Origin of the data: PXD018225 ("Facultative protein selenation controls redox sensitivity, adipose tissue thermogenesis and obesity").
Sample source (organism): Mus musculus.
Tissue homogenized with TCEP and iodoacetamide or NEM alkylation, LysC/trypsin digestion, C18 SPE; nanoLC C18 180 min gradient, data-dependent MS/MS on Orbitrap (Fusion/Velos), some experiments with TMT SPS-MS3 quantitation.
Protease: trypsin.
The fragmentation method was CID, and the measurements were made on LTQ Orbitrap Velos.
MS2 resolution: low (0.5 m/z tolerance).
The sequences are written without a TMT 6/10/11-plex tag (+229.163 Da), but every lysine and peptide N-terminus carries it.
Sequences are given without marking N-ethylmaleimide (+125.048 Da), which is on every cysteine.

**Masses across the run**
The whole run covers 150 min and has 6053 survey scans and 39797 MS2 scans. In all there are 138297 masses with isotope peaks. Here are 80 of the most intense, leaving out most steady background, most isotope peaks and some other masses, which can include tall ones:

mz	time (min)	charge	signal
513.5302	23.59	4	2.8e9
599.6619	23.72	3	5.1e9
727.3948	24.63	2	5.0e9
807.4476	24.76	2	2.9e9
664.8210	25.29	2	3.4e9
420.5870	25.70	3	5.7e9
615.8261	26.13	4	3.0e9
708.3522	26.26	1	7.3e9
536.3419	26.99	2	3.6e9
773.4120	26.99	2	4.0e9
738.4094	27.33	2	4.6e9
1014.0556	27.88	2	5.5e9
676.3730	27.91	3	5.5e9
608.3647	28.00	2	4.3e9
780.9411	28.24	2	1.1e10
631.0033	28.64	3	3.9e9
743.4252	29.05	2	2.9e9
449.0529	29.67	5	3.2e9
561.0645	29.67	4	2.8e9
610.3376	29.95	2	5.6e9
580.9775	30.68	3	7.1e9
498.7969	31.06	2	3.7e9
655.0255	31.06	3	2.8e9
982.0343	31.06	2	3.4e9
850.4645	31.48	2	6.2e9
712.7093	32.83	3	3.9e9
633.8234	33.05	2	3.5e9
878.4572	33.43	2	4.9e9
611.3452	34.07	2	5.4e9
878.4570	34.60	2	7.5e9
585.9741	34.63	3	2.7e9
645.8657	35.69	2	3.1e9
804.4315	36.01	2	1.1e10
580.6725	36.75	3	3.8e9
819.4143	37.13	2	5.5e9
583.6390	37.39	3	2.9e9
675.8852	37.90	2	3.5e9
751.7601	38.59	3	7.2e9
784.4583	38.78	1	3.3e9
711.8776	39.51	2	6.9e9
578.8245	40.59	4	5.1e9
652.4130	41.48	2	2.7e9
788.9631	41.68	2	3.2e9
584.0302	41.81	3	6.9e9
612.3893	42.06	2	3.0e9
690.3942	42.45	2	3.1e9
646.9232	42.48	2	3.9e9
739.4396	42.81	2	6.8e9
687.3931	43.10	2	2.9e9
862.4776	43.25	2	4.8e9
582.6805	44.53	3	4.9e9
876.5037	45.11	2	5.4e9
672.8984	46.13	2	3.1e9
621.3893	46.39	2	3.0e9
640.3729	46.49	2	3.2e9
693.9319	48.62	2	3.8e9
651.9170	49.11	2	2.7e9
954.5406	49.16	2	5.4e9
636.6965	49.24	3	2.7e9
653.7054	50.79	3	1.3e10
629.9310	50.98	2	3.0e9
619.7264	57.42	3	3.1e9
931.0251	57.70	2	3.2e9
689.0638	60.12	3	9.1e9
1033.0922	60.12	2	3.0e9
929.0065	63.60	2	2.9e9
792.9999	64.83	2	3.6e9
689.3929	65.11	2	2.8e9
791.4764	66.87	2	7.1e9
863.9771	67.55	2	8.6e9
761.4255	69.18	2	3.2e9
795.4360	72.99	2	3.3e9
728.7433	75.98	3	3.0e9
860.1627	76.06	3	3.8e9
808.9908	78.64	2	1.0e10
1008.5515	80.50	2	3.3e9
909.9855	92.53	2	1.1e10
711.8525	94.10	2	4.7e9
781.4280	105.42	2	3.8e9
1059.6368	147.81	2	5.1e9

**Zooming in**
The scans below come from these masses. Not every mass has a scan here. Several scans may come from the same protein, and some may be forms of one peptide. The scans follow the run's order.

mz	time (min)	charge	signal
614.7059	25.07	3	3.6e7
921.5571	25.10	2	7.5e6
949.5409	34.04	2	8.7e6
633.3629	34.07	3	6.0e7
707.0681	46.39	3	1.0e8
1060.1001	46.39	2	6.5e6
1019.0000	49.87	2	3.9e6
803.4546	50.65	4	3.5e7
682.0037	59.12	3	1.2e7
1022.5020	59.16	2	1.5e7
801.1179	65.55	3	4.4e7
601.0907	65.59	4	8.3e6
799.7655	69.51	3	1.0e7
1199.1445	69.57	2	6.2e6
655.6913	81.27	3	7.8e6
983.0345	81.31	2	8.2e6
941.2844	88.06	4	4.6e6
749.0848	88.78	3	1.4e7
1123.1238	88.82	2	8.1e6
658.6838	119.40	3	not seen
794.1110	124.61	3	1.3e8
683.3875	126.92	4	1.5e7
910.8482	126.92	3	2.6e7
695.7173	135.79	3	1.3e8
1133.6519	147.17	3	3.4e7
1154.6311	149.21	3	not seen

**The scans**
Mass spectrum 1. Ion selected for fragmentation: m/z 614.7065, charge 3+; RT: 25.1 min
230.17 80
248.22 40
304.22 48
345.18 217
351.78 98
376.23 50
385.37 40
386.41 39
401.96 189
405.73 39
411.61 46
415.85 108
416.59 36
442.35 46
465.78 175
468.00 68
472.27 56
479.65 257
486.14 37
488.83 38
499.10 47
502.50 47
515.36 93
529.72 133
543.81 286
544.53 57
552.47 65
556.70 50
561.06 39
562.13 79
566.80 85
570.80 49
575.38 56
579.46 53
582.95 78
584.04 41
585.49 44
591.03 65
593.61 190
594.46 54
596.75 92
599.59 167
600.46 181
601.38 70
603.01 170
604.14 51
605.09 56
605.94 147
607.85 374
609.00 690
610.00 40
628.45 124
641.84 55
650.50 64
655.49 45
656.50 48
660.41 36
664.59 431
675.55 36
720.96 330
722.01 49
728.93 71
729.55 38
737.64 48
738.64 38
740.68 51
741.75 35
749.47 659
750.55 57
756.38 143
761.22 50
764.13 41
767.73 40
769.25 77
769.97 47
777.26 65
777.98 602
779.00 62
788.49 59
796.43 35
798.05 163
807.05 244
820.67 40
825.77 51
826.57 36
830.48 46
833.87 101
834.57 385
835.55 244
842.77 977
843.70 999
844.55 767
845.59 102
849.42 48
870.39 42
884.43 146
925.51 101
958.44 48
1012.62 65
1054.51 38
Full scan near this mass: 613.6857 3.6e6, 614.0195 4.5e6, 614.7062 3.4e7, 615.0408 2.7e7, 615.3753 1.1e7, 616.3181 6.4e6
Leading candidate: DKQQQQLLNLR
Certainty: secure
Assigned peaks:
mz,ion
345.18,b1
351.78,b2(2+)
401.96,y3
415.85,b3(2+)
479.65,b4(2+)
515.36,y4
543.81,b5(2+)
607.85,b6(2+)
609.00,parent-H2O(3+)
628.45,y5
664.59,b7(2+)
720.96,b8(2+)
749.47,y10(2+)
756.38,y6
777.98,b9(2+)
830.48,b3
834.57,b10(2+)
884.43,y7
958.44,b4
1012.62,y8

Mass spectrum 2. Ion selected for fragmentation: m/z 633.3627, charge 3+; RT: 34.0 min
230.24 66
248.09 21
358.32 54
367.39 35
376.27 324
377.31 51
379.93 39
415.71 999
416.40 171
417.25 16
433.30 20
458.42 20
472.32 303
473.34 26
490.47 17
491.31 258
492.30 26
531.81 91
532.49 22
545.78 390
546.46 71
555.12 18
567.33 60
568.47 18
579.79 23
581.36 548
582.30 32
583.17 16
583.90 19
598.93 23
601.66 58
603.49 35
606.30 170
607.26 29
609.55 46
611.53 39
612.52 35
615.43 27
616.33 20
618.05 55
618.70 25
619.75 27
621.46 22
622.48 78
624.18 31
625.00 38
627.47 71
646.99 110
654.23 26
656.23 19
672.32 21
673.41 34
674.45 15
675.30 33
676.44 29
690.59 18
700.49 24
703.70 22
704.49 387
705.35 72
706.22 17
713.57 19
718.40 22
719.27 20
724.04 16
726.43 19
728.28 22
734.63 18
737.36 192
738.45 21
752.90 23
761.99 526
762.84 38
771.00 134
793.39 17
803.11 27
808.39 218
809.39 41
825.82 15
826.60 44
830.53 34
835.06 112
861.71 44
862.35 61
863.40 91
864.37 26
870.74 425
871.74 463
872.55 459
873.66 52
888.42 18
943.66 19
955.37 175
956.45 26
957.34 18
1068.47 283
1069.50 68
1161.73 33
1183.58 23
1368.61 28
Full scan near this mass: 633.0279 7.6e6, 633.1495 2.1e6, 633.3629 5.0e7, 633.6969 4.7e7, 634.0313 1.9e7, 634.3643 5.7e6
Leading candidate: QKDIFAMDDK
Certainty: secure
Assigned peaks:
mz,ion
376.27,y1
377.31,y1 13C
415.71,b3(2+)
472.32,b4(2+)
491.31,y2
492.30,y2 13C
545.78,b5(2+)
581.36,b6(2+)
606.30,y3
607.26,y3 13C
646.99,b7(2+)
704.49,b8(2+)
737.36,y4
738.45,y4 13C
761.99,b9(2+)
771.00,y9(2+)
808.39,y5
809.39,y5 13C
830.53,b3
955.37,y6
956.45,y6 13C
1068.47,y7
1069.50,y7 13C
1161.73,b6
1183.58,y8

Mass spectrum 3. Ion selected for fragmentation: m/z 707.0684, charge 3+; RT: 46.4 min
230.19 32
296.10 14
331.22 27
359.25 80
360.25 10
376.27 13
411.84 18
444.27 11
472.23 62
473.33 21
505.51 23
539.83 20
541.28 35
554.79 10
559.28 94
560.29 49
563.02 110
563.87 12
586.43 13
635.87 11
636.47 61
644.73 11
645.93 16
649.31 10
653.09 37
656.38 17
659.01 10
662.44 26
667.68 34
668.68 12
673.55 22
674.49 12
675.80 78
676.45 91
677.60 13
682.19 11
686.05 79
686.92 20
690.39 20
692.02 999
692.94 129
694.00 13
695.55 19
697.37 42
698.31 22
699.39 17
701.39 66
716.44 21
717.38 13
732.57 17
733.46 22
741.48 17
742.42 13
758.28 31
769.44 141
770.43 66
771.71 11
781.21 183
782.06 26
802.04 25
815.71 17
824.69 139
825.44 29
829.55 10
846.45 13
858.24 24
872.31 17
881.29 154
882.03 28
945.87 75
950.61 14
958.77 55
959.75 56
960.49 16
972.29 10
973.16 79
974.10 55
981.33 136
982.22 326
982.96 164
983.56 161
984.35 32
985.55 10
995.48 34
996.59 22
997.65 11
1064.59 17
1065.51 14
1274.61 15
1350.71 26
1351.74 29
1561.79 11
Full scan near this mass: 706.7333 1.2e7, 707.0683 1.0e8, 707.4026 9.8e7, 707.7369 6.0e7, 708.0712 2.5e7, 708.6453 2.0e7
Leading candidate: ELSPLPES(fo)YLSNKR
Certainty: probable
Assigned peaks:
mz,ion
331.22,a1
359.25,b1
360.25,b1 13C
472.23,b2
473.33,b2 13C
505.51,y6(2+)
541.28,b3-H2O
559.28,b3
563.02,y7(2+)
675.80,y9(2+)
716.44,y4-NH3
717.38,y4-NH3 13C
733.46,y4
769.44,b5
770.43,b5 13C
781.21,y11(2+)
824.69,y12(2+)
881.29,y13(2+)
973.16,b13(2+)
995.48,b7
996.59,b7 13C
1350.71,y9

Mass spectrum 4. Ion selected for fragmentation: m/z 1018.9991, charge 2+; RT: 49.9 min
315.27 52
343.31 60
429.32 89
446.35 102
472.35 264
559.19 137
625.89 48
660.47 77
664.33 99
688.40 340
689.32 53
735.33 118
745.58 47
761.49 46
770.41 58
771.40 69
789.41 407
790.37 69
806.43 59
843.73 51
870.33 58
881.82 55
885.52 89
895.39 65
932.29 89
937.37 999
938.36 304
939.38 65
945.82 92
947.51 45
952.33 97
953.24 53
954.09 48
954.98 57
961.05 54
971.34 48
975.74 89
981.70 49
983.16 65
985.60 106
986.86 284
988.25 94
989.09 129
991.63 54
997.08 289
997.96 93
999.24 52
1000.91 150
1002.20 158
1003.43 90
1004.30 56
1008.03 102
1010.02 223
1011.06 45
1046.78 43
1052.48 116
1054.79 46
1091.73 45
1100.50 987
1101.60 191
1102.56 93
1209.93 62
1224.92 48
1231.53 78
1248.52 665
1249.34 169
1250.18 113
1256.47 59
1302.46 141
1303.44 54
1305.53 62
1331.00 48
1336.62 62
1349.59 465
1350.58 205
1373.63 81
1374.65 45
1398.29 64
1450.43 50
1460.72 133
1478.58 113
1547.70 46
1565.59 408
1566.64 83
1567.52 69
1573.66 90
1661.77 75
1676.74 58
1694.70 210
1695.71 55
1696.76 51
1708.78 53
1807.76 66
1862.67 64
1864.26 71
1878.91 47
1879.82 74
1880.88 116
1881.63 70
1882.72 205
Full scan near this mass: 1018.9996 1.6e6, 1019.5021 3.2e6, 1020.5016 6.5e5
Leading candidate: IESETPVDMAASMPSSR
Certainty: secure
Assigned peaks:
mz,ion
315.27,a1
343.31,b1
446.35,y4
472.35,b2
559.19,y5-H2O or b3
660.47,a4
664.33,y6
688.40,b4
689.32,b4 13C
735.33,y7
761.49,a5
771.40,b5-H2O
789.41,b5
790.37,b5 13C
806.43,y8
937.37,y9
938.36,y9 13C
985.60,b7
1010.02,parent-H2O(2+)
1052.48,y10
1100.50,b8
1101.60,b8 13C
1248.52,y12
1249.34,y12 13C
1349.59,y13
1350.58,y13 13C
1373.63,b11
1374.65,b11 13C
1460.72,b12
1478.58,y14
1547.70,y15-H2O
1565.59,y15
1566.64,y15 13C
1573.66,b13-H2O
1676.74,y16-H2O
1694.70,y16
1695.71,y16 13C

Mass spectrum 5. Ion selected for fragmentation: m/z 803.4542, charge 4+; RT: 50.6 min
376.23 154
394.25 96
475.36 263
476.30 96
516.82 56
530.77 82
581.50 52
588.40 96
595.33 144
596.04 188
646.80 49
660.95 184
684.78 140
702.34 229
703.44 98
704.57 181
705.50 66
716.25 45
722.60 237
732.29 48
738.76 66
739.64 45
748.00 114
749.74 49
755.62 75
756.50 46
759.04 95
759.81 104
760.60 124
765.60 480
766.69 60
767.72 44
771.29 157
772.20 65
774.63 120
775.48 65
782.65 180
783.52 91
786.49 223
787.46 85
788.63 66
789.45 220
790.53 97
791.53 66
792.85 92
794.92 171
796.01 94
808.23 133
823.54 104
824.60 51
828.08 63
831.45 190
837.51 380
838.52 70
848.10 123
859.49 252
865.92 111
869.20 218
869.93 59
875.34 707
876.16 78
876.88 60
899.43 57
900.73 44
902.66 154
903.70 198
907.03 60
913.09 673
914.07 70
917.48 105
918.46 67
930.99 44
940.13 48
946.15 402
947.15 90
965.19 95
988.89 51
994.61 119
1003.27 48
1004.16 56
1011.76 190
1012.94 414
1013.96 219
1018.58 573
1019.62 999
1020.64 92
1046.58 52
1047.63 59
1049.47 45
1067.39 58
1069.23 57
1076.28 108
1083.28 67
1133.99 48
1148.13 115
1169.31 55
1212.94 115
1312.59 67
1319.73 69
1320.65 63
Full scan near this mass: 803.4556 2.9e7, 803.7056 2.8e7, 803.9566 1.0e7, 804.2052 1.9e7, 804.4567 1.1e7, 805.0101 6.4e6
Leading candidate: AKESWEMSSAEKLEQSNIVK
Certainty: secure
Assigned peaks:
mz,ion
376.23,y1
394.25,b3(2+)
475.36,y2
476.30,y2 13C
530.77,b5(2+)
588.40,y3
595.33,b6(2+)
660.95,b7(2+)
702.34,y4
703.44,y4 13C
704.57,b8(2+)
722.60,b13(3+)
748.00,b9(2+)
759.04,y9(2+)
765.60,b14(3+)
789.45,y5
790.53,y5 13C
808.23,b15(3+)
823.54,y10(2+)
837.51,b16(3+)
848.10,b11(2+)
859.49,y11(2+)
875.34,b17(3+)
899.43,y6-H2O
902.66,y12(2+)
913.09,b18(3+)
917.48,y6
918.46,y6 13C
946.15,y13(2+)
1011.76,y14(2+)
1046.58,y7
1076.28,y15(2+)
1083.28,b13(2+)
1169.31,y16(2+)
1212.94,y17(2+)

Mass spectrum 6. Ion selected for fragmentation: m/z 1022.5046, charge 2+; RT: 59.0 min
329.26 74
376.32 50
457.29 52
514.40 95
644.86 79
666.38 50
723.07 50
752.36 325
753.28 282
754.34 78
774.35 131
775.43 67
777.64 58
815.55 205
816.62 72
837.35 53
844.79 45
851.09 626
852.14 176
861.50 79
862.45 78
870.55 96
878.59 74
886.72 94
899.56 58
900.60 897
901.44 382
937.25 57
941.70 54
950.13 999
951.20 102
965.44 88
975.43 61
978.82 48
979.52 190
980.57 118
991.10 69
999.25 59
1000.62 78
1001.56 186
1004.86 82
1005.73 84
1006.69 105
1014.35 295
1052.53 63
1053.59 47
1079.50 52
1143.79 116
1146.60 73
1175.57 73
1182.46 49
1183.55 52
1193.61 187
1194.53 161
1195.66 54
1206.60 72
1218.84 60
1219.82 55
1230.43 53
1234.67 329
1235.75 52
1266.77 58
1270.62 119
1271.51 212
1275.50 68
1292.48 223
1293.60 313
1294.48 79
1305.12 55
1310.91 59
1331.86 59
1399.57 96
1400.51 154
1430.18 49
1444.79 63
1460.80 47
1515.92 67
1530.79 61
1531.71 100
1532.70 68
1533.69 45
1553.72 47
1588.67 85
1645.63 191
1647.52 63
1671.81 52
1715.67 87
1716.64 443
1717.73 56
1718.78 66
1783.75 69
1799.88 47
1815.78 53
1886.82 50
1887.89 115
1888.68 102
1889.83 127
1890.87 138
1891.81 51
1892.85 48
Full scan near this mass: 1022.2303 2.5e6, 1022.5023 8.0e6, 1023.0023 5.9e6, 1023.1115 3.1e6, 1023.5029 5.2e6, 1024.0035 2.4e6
Leading candidate: VAGGMESMSNVPYVMSR
Certainty: secure
Assigned peaks:
mz,ion
329.26,b1
457.29,b3
514.40,b4
752.36,y6
774.35,b6
775.43,b6 13C
851.09,y7
852.14,y7 13C
861.50,b7
965.44,y8
1014.35,parent-NH3(2+)
1052.53,y9
1053.59,y9 13C
1079.50,b9
1175.57,b10-H2O
1183.55,y10
1193.61,b10
1194.53,b10 13C
1270.62,y11
1275.50,b11-NH3
1292.48,b11
1399.57,y12
1530.79,y13
1715.67,y16

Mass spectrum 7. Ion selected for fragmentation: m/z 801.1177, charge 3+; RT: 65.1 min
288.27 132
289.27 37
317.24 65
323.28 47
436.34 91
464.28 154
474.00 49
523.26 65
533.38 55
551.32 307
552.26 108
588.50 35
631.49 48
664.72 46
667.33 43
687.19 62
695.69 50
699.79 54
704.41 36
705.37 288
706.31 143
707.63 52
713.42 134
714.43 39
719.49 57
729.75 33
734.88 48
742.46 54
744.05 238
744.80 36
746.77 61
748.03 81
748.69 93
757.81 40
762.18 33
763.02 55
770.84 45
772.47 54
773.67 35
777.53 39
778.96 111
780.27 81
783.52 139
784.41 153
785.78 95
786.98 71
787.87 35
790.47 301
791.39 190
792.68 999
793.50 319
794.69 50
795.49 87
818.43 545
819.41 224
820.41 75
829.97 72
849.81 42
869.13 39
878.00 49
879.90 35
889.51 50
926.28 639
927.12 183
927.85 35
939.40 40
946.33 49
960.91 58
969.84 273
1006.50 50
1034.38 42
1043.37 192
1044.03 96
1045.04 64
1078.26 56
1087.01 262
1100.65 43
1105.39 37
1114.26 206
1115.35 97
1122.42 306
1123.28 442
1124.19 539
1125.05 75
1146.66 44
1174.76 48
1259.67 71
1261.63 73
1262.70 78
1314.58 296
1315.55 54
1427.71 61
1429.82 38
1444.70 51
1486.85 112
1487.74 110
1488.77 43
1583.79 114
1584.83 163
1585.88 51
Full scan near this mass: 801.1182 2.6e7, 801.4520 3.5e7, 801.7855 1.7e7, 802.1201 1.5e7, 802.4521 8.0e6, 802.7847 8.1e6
Leading candidate: SFSPGLPPQSCSLTLKR
Certainty: secure
Assigned peaks:
mz,ion
317.24,b1
436.34,a2
464.28,b2
523.26,a3
533.38,b3-H2O
551.32,b3
552.26,b3 13C
631.49,y8(2+)
705.37,b5
706.31,b5 13C
744.05,y10(2+)
783.52,y11-H2O(2+)
790.47,a6
792.68,y11(2+)
795.49,parent-H2O(3+)
818.43,b6
819.41,b6 13C
926.28,y14(2+)
969.84,y15(2+)
1043.37,y16(2+)
1114.26,b16(2+)
1174.76,y7
1261.63,y8
1486.85,y10
1487.74,y10 13C
1583.79,y11

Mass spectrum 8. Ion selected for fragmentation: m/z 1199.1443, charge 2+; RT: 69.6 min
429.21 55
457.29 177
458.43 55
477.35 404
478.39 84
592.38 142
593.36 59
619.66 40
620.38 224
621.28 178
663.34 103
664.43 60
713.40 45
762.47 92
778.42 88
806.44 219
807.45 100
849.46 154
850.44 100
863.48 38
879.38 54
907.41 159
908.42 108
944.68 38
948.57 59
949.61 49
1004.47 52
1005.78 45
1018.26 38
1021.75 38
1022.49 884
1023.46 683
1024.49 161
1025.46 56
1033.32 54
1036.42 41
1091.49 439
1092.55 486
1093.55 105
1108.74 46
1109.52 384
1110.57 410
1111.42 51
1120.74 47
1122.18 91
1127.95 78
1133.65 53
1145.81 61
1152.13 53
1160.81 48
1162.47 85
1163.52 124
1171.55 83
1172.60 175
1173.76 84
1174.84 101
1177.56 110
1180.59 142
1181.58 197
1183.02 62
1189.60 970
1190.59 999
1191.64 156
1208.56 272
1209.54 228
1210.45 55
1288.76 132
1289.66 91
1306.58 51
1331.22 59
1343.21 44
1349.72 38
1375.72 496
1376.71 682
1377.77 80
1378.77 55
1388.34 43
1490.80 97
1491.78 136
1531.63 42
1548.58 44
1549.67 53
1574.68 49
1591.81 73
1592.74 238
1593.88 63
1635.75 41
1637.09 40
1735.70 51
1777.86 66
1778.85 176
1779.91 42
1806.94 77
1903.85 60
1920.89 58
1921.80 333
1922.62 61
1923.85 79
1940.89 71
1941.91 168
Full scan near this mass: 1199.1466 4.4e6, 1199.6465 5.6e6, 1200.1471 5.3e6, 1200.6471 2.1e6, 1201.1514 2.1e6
Leading candidate: NIYWTDSVPGSVSVADTK
Certainty: secure
Assigned peaks:
mz,ion
429.21,a2
457.29,b2
458.43,b2 13C
477.35,y2
478.39,y2 13C
592.38,y3 or a3
620.38,b3
663.34,y4
762.47,y5
778.42,a4
806.44,b4
807.45,b4 13C
849.46,y6
850.44,y6 13C
879.38,a5
907.41,b5
908.42,b5 13C
948.57,y7
1004.47,b6-H2O
1022.49,b6
1023.46,b6 13C
1091.49,b7-H2O
1092.55,y9
1093.55,y9 13C
1109.52,b7
1171.55,y10-H2O
1172.60,y10-NH3
1173.76,y10-NH3 13C
1180.59,a8
1189.60,y10
1208.56,b8
1209.54,b8 13C
1288.76,y11
1289.66,y11 13C
1375.72,y12
1490.80,y13
1591.81,y14
1635.75,b13
1777.86,y15
1903.85,b16-NH3
1920.89,b16
1923.85,y16-NH3
1940.89,y16

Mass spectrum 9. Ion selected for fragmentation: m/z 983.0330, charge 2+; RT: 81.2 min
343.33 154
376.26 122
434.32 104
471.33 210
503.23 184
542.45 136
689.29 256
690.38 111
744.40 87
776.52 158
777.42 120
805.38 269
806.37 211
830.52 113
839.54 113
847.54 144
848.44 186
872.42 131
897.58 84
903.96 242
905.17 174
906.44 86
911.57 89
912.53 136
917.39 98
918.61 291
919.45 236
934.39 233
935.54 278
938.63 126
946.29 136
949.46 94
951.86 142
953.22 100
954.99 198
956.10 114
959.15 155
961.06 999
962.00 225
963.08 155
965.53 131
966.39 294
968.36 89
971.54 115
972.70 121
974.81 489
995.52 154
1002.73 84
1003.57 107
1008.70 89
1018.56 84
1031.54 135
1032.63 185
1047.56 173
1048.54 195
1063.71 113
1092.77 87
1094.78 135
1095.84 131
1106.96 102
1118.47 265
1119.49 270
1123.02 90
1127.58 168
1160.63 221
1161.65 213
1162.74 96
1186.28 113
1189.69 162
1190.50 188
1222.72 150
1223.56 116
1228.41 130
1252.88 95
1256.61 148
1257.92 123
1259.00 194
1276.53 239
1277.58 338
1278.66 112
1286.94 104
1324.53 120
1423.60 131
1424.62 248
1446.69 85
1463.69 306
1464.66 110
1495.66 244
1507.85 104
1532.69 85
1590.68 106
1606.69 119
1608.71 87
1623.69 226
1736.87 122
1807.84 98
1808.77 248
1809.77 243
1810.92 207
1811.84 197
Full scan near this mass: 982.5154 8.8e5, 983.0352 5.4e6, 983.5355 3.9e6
Leading candidate: LQAFSAAIESCNK
Certainty: secure
Assigned peaks:
mz,ion
343.33,b1
376.26,y1
471.33,b2
542.45,b3
689.29,b4
690.38,b4 13C
776.52,b5
805.38,y4
847.54,b6
917.39,y5-NH3
918.61,b7
934.39,y5
974.81,parent-NH3(2+)
1031.54,b8
1047.56,y6
1118.47,y7
1160.63,b9
1189.69,y8
1276.53,y9
1423.60,y10

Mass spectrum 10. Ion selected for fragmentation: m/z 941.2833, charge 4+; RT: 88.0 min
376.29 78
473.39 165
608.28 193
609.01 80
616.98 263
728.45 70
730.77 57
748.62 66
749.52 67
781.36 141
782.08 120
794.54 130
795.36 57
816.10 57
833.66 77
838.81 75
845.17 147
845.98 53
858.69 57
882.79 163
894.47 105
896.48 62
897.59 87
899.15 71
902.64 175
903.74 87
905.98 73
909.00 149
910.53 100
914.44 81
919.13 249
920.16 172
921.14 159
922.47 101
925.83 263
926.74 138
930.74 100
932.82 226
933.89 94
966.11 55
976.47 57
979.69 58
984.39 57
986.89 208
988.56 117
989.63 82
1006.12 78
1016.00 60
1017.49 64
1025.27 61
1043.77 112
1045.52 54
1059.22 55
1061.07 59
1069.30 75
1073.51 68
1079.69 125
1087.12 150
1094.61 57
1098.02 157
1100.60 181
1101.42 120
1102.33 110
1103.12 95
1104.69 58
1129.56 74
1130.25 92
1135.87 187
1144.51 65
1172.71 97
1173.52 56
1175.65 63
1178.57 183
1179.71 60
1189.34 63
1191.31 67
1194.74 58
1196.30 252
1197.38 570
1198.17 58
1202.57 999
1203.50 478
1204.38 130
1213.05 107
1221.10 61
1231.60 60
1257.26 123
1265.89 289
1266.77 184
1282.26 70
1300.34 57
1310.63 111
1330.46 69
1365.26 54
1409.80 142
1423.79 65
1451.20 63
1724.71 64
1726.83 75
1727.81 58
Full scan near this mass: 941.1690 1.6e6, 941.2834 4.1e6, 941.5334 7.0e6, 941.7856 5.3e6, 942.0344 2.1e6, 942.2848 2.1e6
Leading candidate: QLSSTIEELKQQNQDTLDQLEKEK
Certainty: secure
Assigned peaks:
mz,ion
376.29,y1
616.98,y6(2+)
728.45,b5-H2O
794.54,b10(2+)
845.17,y15(3+)
858.69,b11(2+)
882.79,y16(3+)
922.47,b12(2+)
925.83,y17(3+)
979.69,b13(2+)
988.56,b7
989.63,b7 13C
1043.77,b14(2+)
1098.02,y22(3+)
1100.60,b8-NH3
1104.69,y5
1135.87,y23(3+)
1202.57,a9
1265.89,b18(2+)

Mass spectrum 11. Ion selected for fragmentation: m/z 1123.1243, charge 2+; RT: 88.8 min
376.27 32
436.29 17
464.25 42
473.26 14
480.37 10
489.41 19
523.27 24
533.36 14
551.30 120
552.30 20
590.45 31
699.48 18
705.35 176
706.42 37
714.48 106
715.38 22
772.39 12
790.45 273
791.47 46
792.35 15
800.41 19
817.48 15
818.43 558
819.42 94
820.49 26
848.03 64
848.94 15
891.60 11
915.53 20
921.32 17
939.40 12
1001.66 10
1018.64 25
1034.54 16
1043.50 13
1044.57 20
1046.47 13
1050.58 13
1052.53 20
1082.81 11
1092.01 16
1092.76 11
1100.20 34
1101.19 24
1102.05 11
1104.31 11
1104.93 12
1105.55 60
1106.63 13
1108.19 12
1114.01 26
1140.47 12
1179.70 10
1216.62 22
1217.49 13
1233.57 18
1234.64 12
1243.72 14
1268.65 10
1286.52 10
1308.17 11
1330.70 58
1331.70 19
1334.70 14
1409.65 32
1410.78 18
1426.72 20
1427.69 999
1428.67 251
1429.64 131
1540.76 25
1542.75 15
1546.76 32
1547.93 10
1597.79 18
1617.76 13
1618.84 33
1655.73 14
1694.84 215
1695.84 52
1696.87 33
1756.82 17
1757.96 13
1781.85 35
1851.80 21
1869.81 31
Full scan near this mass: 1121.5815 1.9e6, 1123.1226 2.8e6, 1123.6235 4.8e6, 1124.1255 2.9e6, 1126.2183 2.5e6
Relative to scan 7, the neutral mass is about 156.10 Da lighter. The peaks in common include that scan's b2, b3, b5 and b6. Shifted by that mass, divided by the ion's charge: that scan's y7 to 1018.64 (y6 here), y8 to 1105.55 (y7 here), y10 to 1330.70 (y9 here), y11 to 1427.69 (y10 here), y11(2+) to 714.48 (y10(2+) here).
Leading candidate: SFSPGLPPQSCSLTLK
Certainty: secure
Assigned peaks:
mz,ion
376.27,y1
464.25,b2
523.27,a3
551.30,b3
552.30,b3 13C
590.45,y3
705.35,b5
706.42,b5 13C
714.48,y10(2+)
790.45,y5 or a6
818.43,b6
819.42,b6 13C
848.03,y13(2+)
915.53,b7
1018.64,y6
1105.55,y7
1106.63,y7 13C
1114.01,parent-H2O(2+)
1216.62,y8-NH3
1217.49,y8-NH3 13C
1330.70,y9
1331.70,y9 13C
1409.65,y10-H2O
1427.69,y10
1428.67,y10 13C
1540.76,y11
1542.75,b12
1694.84,y13
1695.84,y13 13C
1781.85,y14
1851.80,b15-H2O
1869.81,b15

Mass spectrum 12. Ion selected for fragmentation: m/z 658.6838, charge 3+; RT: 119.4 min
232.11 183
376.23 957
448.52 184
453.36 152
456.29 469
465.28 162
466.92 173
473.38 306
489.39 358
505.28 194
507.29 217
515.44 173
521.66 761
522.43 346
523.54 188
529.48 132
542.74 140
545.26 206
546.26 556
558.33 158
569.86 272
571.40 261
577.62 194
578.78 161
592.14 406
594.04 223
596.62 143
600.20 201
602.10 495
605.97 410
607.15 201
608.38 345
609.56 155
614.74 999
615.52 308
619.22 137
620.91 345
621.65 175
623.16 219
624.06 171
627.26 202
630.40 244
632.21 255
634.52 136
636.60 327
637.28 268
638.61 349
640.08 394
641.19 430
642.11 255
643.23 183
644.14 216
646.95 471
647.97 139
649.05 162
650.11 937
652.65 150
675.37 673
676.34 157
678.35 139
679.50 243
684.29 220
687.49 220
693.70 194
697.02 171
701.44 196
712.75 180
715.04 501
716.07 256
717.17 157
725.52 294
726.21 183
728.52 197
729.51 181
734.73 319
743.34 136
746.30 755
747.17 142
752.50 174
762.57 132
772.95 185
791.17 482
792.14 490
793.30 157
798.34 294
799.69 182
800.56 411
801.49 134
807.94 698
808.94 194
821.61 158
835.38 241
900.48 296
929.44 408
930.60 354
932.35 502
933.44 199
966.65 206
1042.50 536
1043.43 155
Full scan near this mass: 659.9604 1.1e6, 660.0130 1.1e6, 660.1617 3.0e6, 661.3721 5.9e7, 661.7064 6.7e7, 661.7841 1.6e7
Leading candidate: ADADLTLLWAEWQGR
Certainty: secure
Assigned peaks:
mz,ion
232.11,y2
456.29,b7-H2O(2+)
465.28,b7(2+)
466.92,y7(2+)
521.66,b8(2+)
546.26,y4
614.74,b9(2+)
630.40,y10(2+)
675.37,y5
676.34,y5 13C
715.04,b11(2+)
746.30,y6
747.17,y6 13C
798.34,b6-H2O
807.94,b12(2+)
900.48,b14(2+)
929.44,b7
932.35,y7
933.44,y7 13C
1042.50,b8
1043.43,b8 13C

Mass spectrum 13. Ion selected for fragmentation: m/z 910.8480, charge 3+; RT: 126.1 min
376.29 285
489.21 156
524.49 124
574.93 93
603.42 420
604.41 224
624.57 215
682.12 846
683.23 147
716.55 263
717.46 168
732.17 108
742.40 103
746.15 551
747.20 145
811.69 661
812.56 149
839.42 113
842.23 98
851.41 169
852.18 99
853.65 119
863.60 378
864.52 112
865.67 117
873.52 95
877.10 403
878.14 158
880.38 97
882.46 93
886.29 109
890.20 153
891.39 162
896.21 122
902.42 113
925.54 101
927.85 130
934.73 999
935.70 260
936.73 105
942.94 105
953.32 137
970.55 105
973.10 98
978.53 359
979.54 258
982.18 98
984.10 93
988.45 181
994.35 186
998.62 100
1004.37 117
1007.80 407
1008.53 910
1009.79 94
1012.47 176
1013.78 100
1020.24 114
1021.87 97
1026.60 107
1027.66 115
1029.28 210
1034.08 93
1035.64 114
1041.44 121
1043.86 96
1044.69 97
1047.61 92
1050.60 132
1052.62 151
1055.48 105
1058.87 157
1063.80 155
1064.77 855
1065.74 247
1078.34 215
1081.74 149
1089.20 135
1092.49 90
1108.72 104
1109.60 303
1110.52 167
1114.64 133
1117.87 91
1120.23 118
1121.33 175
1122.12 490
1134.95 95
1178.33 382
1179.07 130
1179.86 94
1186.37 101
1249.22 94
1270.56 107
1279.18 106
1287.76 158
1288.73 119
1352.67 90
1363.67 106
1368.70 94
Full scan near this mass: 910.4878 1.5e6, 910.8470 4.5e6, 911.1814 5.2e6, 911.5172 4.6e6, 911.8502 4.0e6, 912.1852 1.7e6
Leading candidate: SKPYLTVDQMMDFINLK
Certainty: secure
Assigned peaks:
mz,ion
376.29,y1
524.49,b5(2+)
574.93,b6(2+)
603.42,y3
624.57,b7(2+)
682.12,b8(2+)
716.55,y4
742.40,y10(2+)
746.15,b9(2+)
811.69,b10(2+)
863.60,y5
864.52,y5 13C
877.10,b11(2+)
934.73,b12(2+) or b4
978.53,y6
979.54,y6 13C
1007.80,b13(2+)
1029.28,y15(2+)
1047.61,b5
1064.77,b14(2+)
1109.60,y7
1110.52,y7 13C
1178.33,b16(2+)
1368.70,y9

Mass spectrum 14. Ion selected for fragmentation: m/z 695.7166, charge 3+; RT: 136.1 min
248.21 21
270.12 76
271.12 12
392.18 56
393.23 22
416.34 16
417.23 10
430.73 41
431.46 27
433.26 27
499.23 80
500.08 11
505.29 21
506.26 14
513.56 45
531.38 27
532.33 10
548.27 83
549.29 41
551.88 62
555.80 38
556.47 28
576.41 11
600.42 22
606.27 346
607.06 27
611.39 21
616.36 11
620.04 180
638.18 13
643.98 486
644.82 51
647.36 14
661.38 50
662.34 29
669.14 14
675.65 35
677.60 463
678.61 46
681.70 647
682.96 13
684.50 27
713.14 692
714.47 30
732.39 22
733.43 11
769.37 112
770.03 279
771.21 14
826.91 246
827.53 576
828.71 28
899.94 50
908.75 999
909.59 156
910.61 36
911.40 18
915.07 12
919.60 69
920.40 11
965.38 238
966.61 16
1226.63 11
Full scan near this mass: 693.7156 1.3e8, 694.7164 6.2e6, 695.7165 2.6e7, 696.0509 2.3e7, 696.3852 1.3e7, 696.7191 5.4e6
Leading candidate: no peptide assigned

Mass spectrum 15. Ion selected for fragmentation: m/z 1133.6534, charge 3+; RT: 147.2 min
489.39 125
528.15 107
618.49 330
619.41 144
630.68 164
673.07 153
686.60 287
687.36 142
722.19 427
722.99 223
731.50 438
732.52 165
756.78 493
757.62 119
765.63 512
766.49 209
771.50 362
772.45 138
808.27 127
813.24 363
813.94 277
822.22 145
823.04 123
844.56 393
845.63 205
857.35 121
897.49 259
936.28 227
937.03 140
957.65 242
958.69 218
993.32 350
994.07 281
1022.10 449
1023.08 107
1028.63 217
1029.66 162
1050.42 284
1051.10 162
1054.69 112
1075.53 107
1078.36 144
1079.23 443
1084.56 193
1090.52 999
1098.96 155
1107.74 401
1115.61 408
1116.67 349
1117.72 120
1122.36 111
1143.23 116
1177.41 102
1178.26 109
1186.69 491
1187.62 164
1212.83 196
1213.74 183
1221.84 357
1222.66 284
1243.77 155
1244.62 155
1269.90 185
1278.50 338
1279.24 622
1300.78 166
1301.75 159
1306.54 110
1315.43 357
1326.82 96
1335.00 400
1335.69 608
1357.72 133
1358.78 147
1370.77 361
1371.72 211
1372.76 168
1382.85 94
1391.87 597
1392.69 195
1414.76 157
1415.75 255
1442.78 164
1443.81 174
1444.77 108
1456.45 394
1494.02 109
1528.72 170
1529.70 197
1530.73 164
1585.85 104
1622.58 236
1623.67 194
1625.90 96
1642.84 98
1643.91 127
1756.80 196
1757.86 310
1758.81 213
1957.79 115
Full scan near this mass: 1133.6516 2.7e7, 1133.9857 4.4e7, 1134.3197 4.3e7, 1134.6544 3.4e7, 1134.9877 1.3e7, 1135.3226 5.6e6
Leading candidate: ALKPGEFGLASICNGGGGASALLIEKL
Certainty: secure
Assigned peaks:
mz,ion
489.39,y2
618.49,y3
619.41,y3 13C
686.60,b9(2+)
722.19,b10(2+)
731.50,y4
732.52,y4 13C
765.63,b11(2+)
771.50,b3
772.45,b3 13C
822.22,b12(2+)
844.56,y5
845.63,y5 13C
936.28,b13(2+)
957.65,y6
993.32,b14(2+)
1028.63,y7
1029.66,y7 13C
1054.69,b6
1115.61,y8
1116.67,y8 13C
1186.69,y9
1187.62,y9 13C
1212.83,b21-H2O(2+)
1221.84,b21(2+)
1243.77,y10
1278.50,b22(2+)
1300.78,y11
1301.75,y11 13C
1335.00,b23(2+)
1357.72,y12
1414.76,y13
1442.78,b10
1443.81,b10 13C
1528.72,y14
1642.84,b12
1756.80,y15

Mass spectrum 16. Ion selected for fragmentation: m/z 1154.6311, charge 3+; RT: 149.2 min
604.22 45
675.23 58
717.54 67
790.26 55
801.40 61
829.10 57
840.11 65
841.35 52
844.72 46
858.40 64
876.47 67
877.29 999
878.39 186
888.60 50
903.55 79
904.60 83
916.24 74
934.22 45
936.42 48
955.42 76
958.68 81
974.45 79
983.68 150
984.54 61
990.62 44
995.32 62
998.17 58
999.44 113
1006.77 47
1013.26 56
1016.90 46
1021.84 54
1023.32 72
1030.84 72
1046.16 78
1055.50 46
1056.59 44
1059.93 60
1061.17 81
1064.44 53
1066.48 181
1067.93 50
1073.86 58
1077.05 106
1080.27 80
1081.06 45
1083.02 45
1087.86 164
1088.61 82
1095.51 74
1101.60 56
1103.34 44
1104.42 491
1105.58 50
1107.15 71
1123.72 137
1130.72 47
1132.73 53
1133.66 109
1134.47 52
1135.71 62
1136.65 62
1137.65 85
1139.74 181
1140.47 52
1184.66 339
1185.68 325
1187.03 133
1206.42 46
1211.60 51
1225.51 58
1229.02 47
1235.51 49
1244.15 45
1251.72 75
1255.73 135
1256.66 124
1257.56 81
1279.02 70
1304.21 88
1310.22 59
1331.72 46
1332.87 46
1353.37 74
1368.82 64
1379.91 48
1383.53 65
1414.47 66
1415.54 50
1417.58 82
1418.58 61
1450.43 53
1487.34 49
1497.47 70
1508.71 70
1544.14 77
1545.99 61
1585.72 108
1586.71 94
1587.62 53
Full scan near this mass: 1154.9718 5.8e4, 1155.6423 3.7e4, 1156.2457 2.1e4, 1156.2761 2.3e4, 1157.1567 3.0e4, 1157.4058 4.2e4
Leading candidate: AVEMSEEADILSVSQFQLAPAILQGQTK
Certainty: probable
Assigned peaks:
mz,ion
858.40,b6-H2O
876.47,b6
903.55,y6
983.68,b16(2+)
999.44,y7-NH3
1087.86,y8
1104.42,b18(2+)
1139.74,b19(2+)
1184.66,y9
1255.73,y10
1256.66,y10 13C
1368.82,y11
1417.58,b11
1418.58,b11 13C
1585.72,b13-H2O
1586.71,b13-H2O 13C

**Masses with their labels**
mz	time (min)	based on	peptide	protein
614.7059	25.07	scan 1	DKQQQQLLNLR	Plcb1
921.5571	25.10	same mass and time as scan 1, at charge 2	DKQQQQLLNLR	Plcb1
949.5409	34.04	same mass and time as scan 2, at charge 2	QKDIFAMDDK	Suclg2
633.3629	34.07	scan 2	QKDIFAMDDK	Suclg2
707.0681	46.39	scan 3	ELSPLPES(fo)YLSNKR	Fitm2
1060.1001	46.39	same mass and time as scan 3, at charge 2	ELSPLPES(fo)YLSNKR	Fitm2
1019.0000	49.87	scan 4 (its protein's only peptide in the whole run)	IESETPVDMAASMPSSR	Aff4 (rests on one peptide)
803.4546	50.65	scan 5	AKESWEMSSAEKLEQSNIVK	Fkbp4
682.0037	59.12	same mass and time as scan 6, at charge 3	VAGGMESMSNVPYVMSR	Acat1
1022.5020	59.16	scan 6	VAGGMESMSNVPYVMSR	Acat1
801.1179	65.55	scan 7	SFSPGLPPQSCSLTLKR	Fitm2
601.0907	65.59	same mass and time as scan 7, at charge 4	SFSPGLPPQSCSLTLKR	Fitm2
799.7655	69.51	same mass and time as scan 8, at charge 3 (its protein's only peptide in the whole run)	NIYWTDSVPGSVSVADTK	Ldlr (rests on one peptide)
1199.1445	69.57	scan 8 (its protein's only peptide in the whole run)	NIYWTDSVPGSVSVADTK	Ldlr (rests on one peptide)
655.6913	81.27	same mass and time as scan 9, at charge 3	LQAFSAAIESCNK	Fkbp4
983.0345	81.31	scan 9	LQAFSAAIESCNK	Fkbp4
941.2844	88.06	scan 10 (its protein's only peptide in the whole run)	QLSSTIEELKQQNQDTLDQLEKEK	Golga2 (rests on one peptide)
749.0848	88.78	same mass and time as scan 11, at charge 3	SFSPGLPPQSCSLTLK	Fitm2
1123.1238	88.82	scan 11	SFSPGLPPQSCSLTLK	Fitm2
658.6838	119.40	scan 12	ADADLTLLWAEWQGR	Dhrs7
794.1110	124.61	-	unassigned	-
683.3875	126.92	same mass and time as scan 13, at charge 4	SKPYLTVDQMMDFINLK	Plcb1
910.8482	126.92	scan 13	SKPYLTVDQMMDFINLK	Plcb1
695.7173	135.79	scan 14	unassigned	-
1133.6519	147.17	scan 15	ALKPGEFGLASICNGGGGASALLIEKL	Acat1
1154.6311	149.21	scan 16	AVEMSEEADILSVSQFQLAPAILQGQTK	Cdk5rap3

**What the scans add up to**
- Scans 1 and 13: 2 peptides of 1-phosphatidylinositol 4,5-bisphosphate phosphodiesterase beta-1 (Plcb1, Q9Z1B3). These scans cover residues 236-252 and 1010-1020 of its 1216 residues.
- Scans 3, 7 and 11: 3 peptides of Acyl-coenzyme A diphosphatase FITM2 (Fitm2, P59266). These scans cover residues 40-53 and 241-257 of its 262 residues.
- Scans 5 and 9: 2 peptides of Peptidyl-prolyl cis-trans isomerase FKBP4 (Fkbp4, P30416). These scans cover residues 255-274 and 332-344 of its 458 residues.
- Scans 6 and 15: 2 peptides of Acetyl-CoA acetyltransferase, mitochondrial (Acat1, Q8QZT1). These scans cover residues 146-162 and 398-424 of its 424 residues.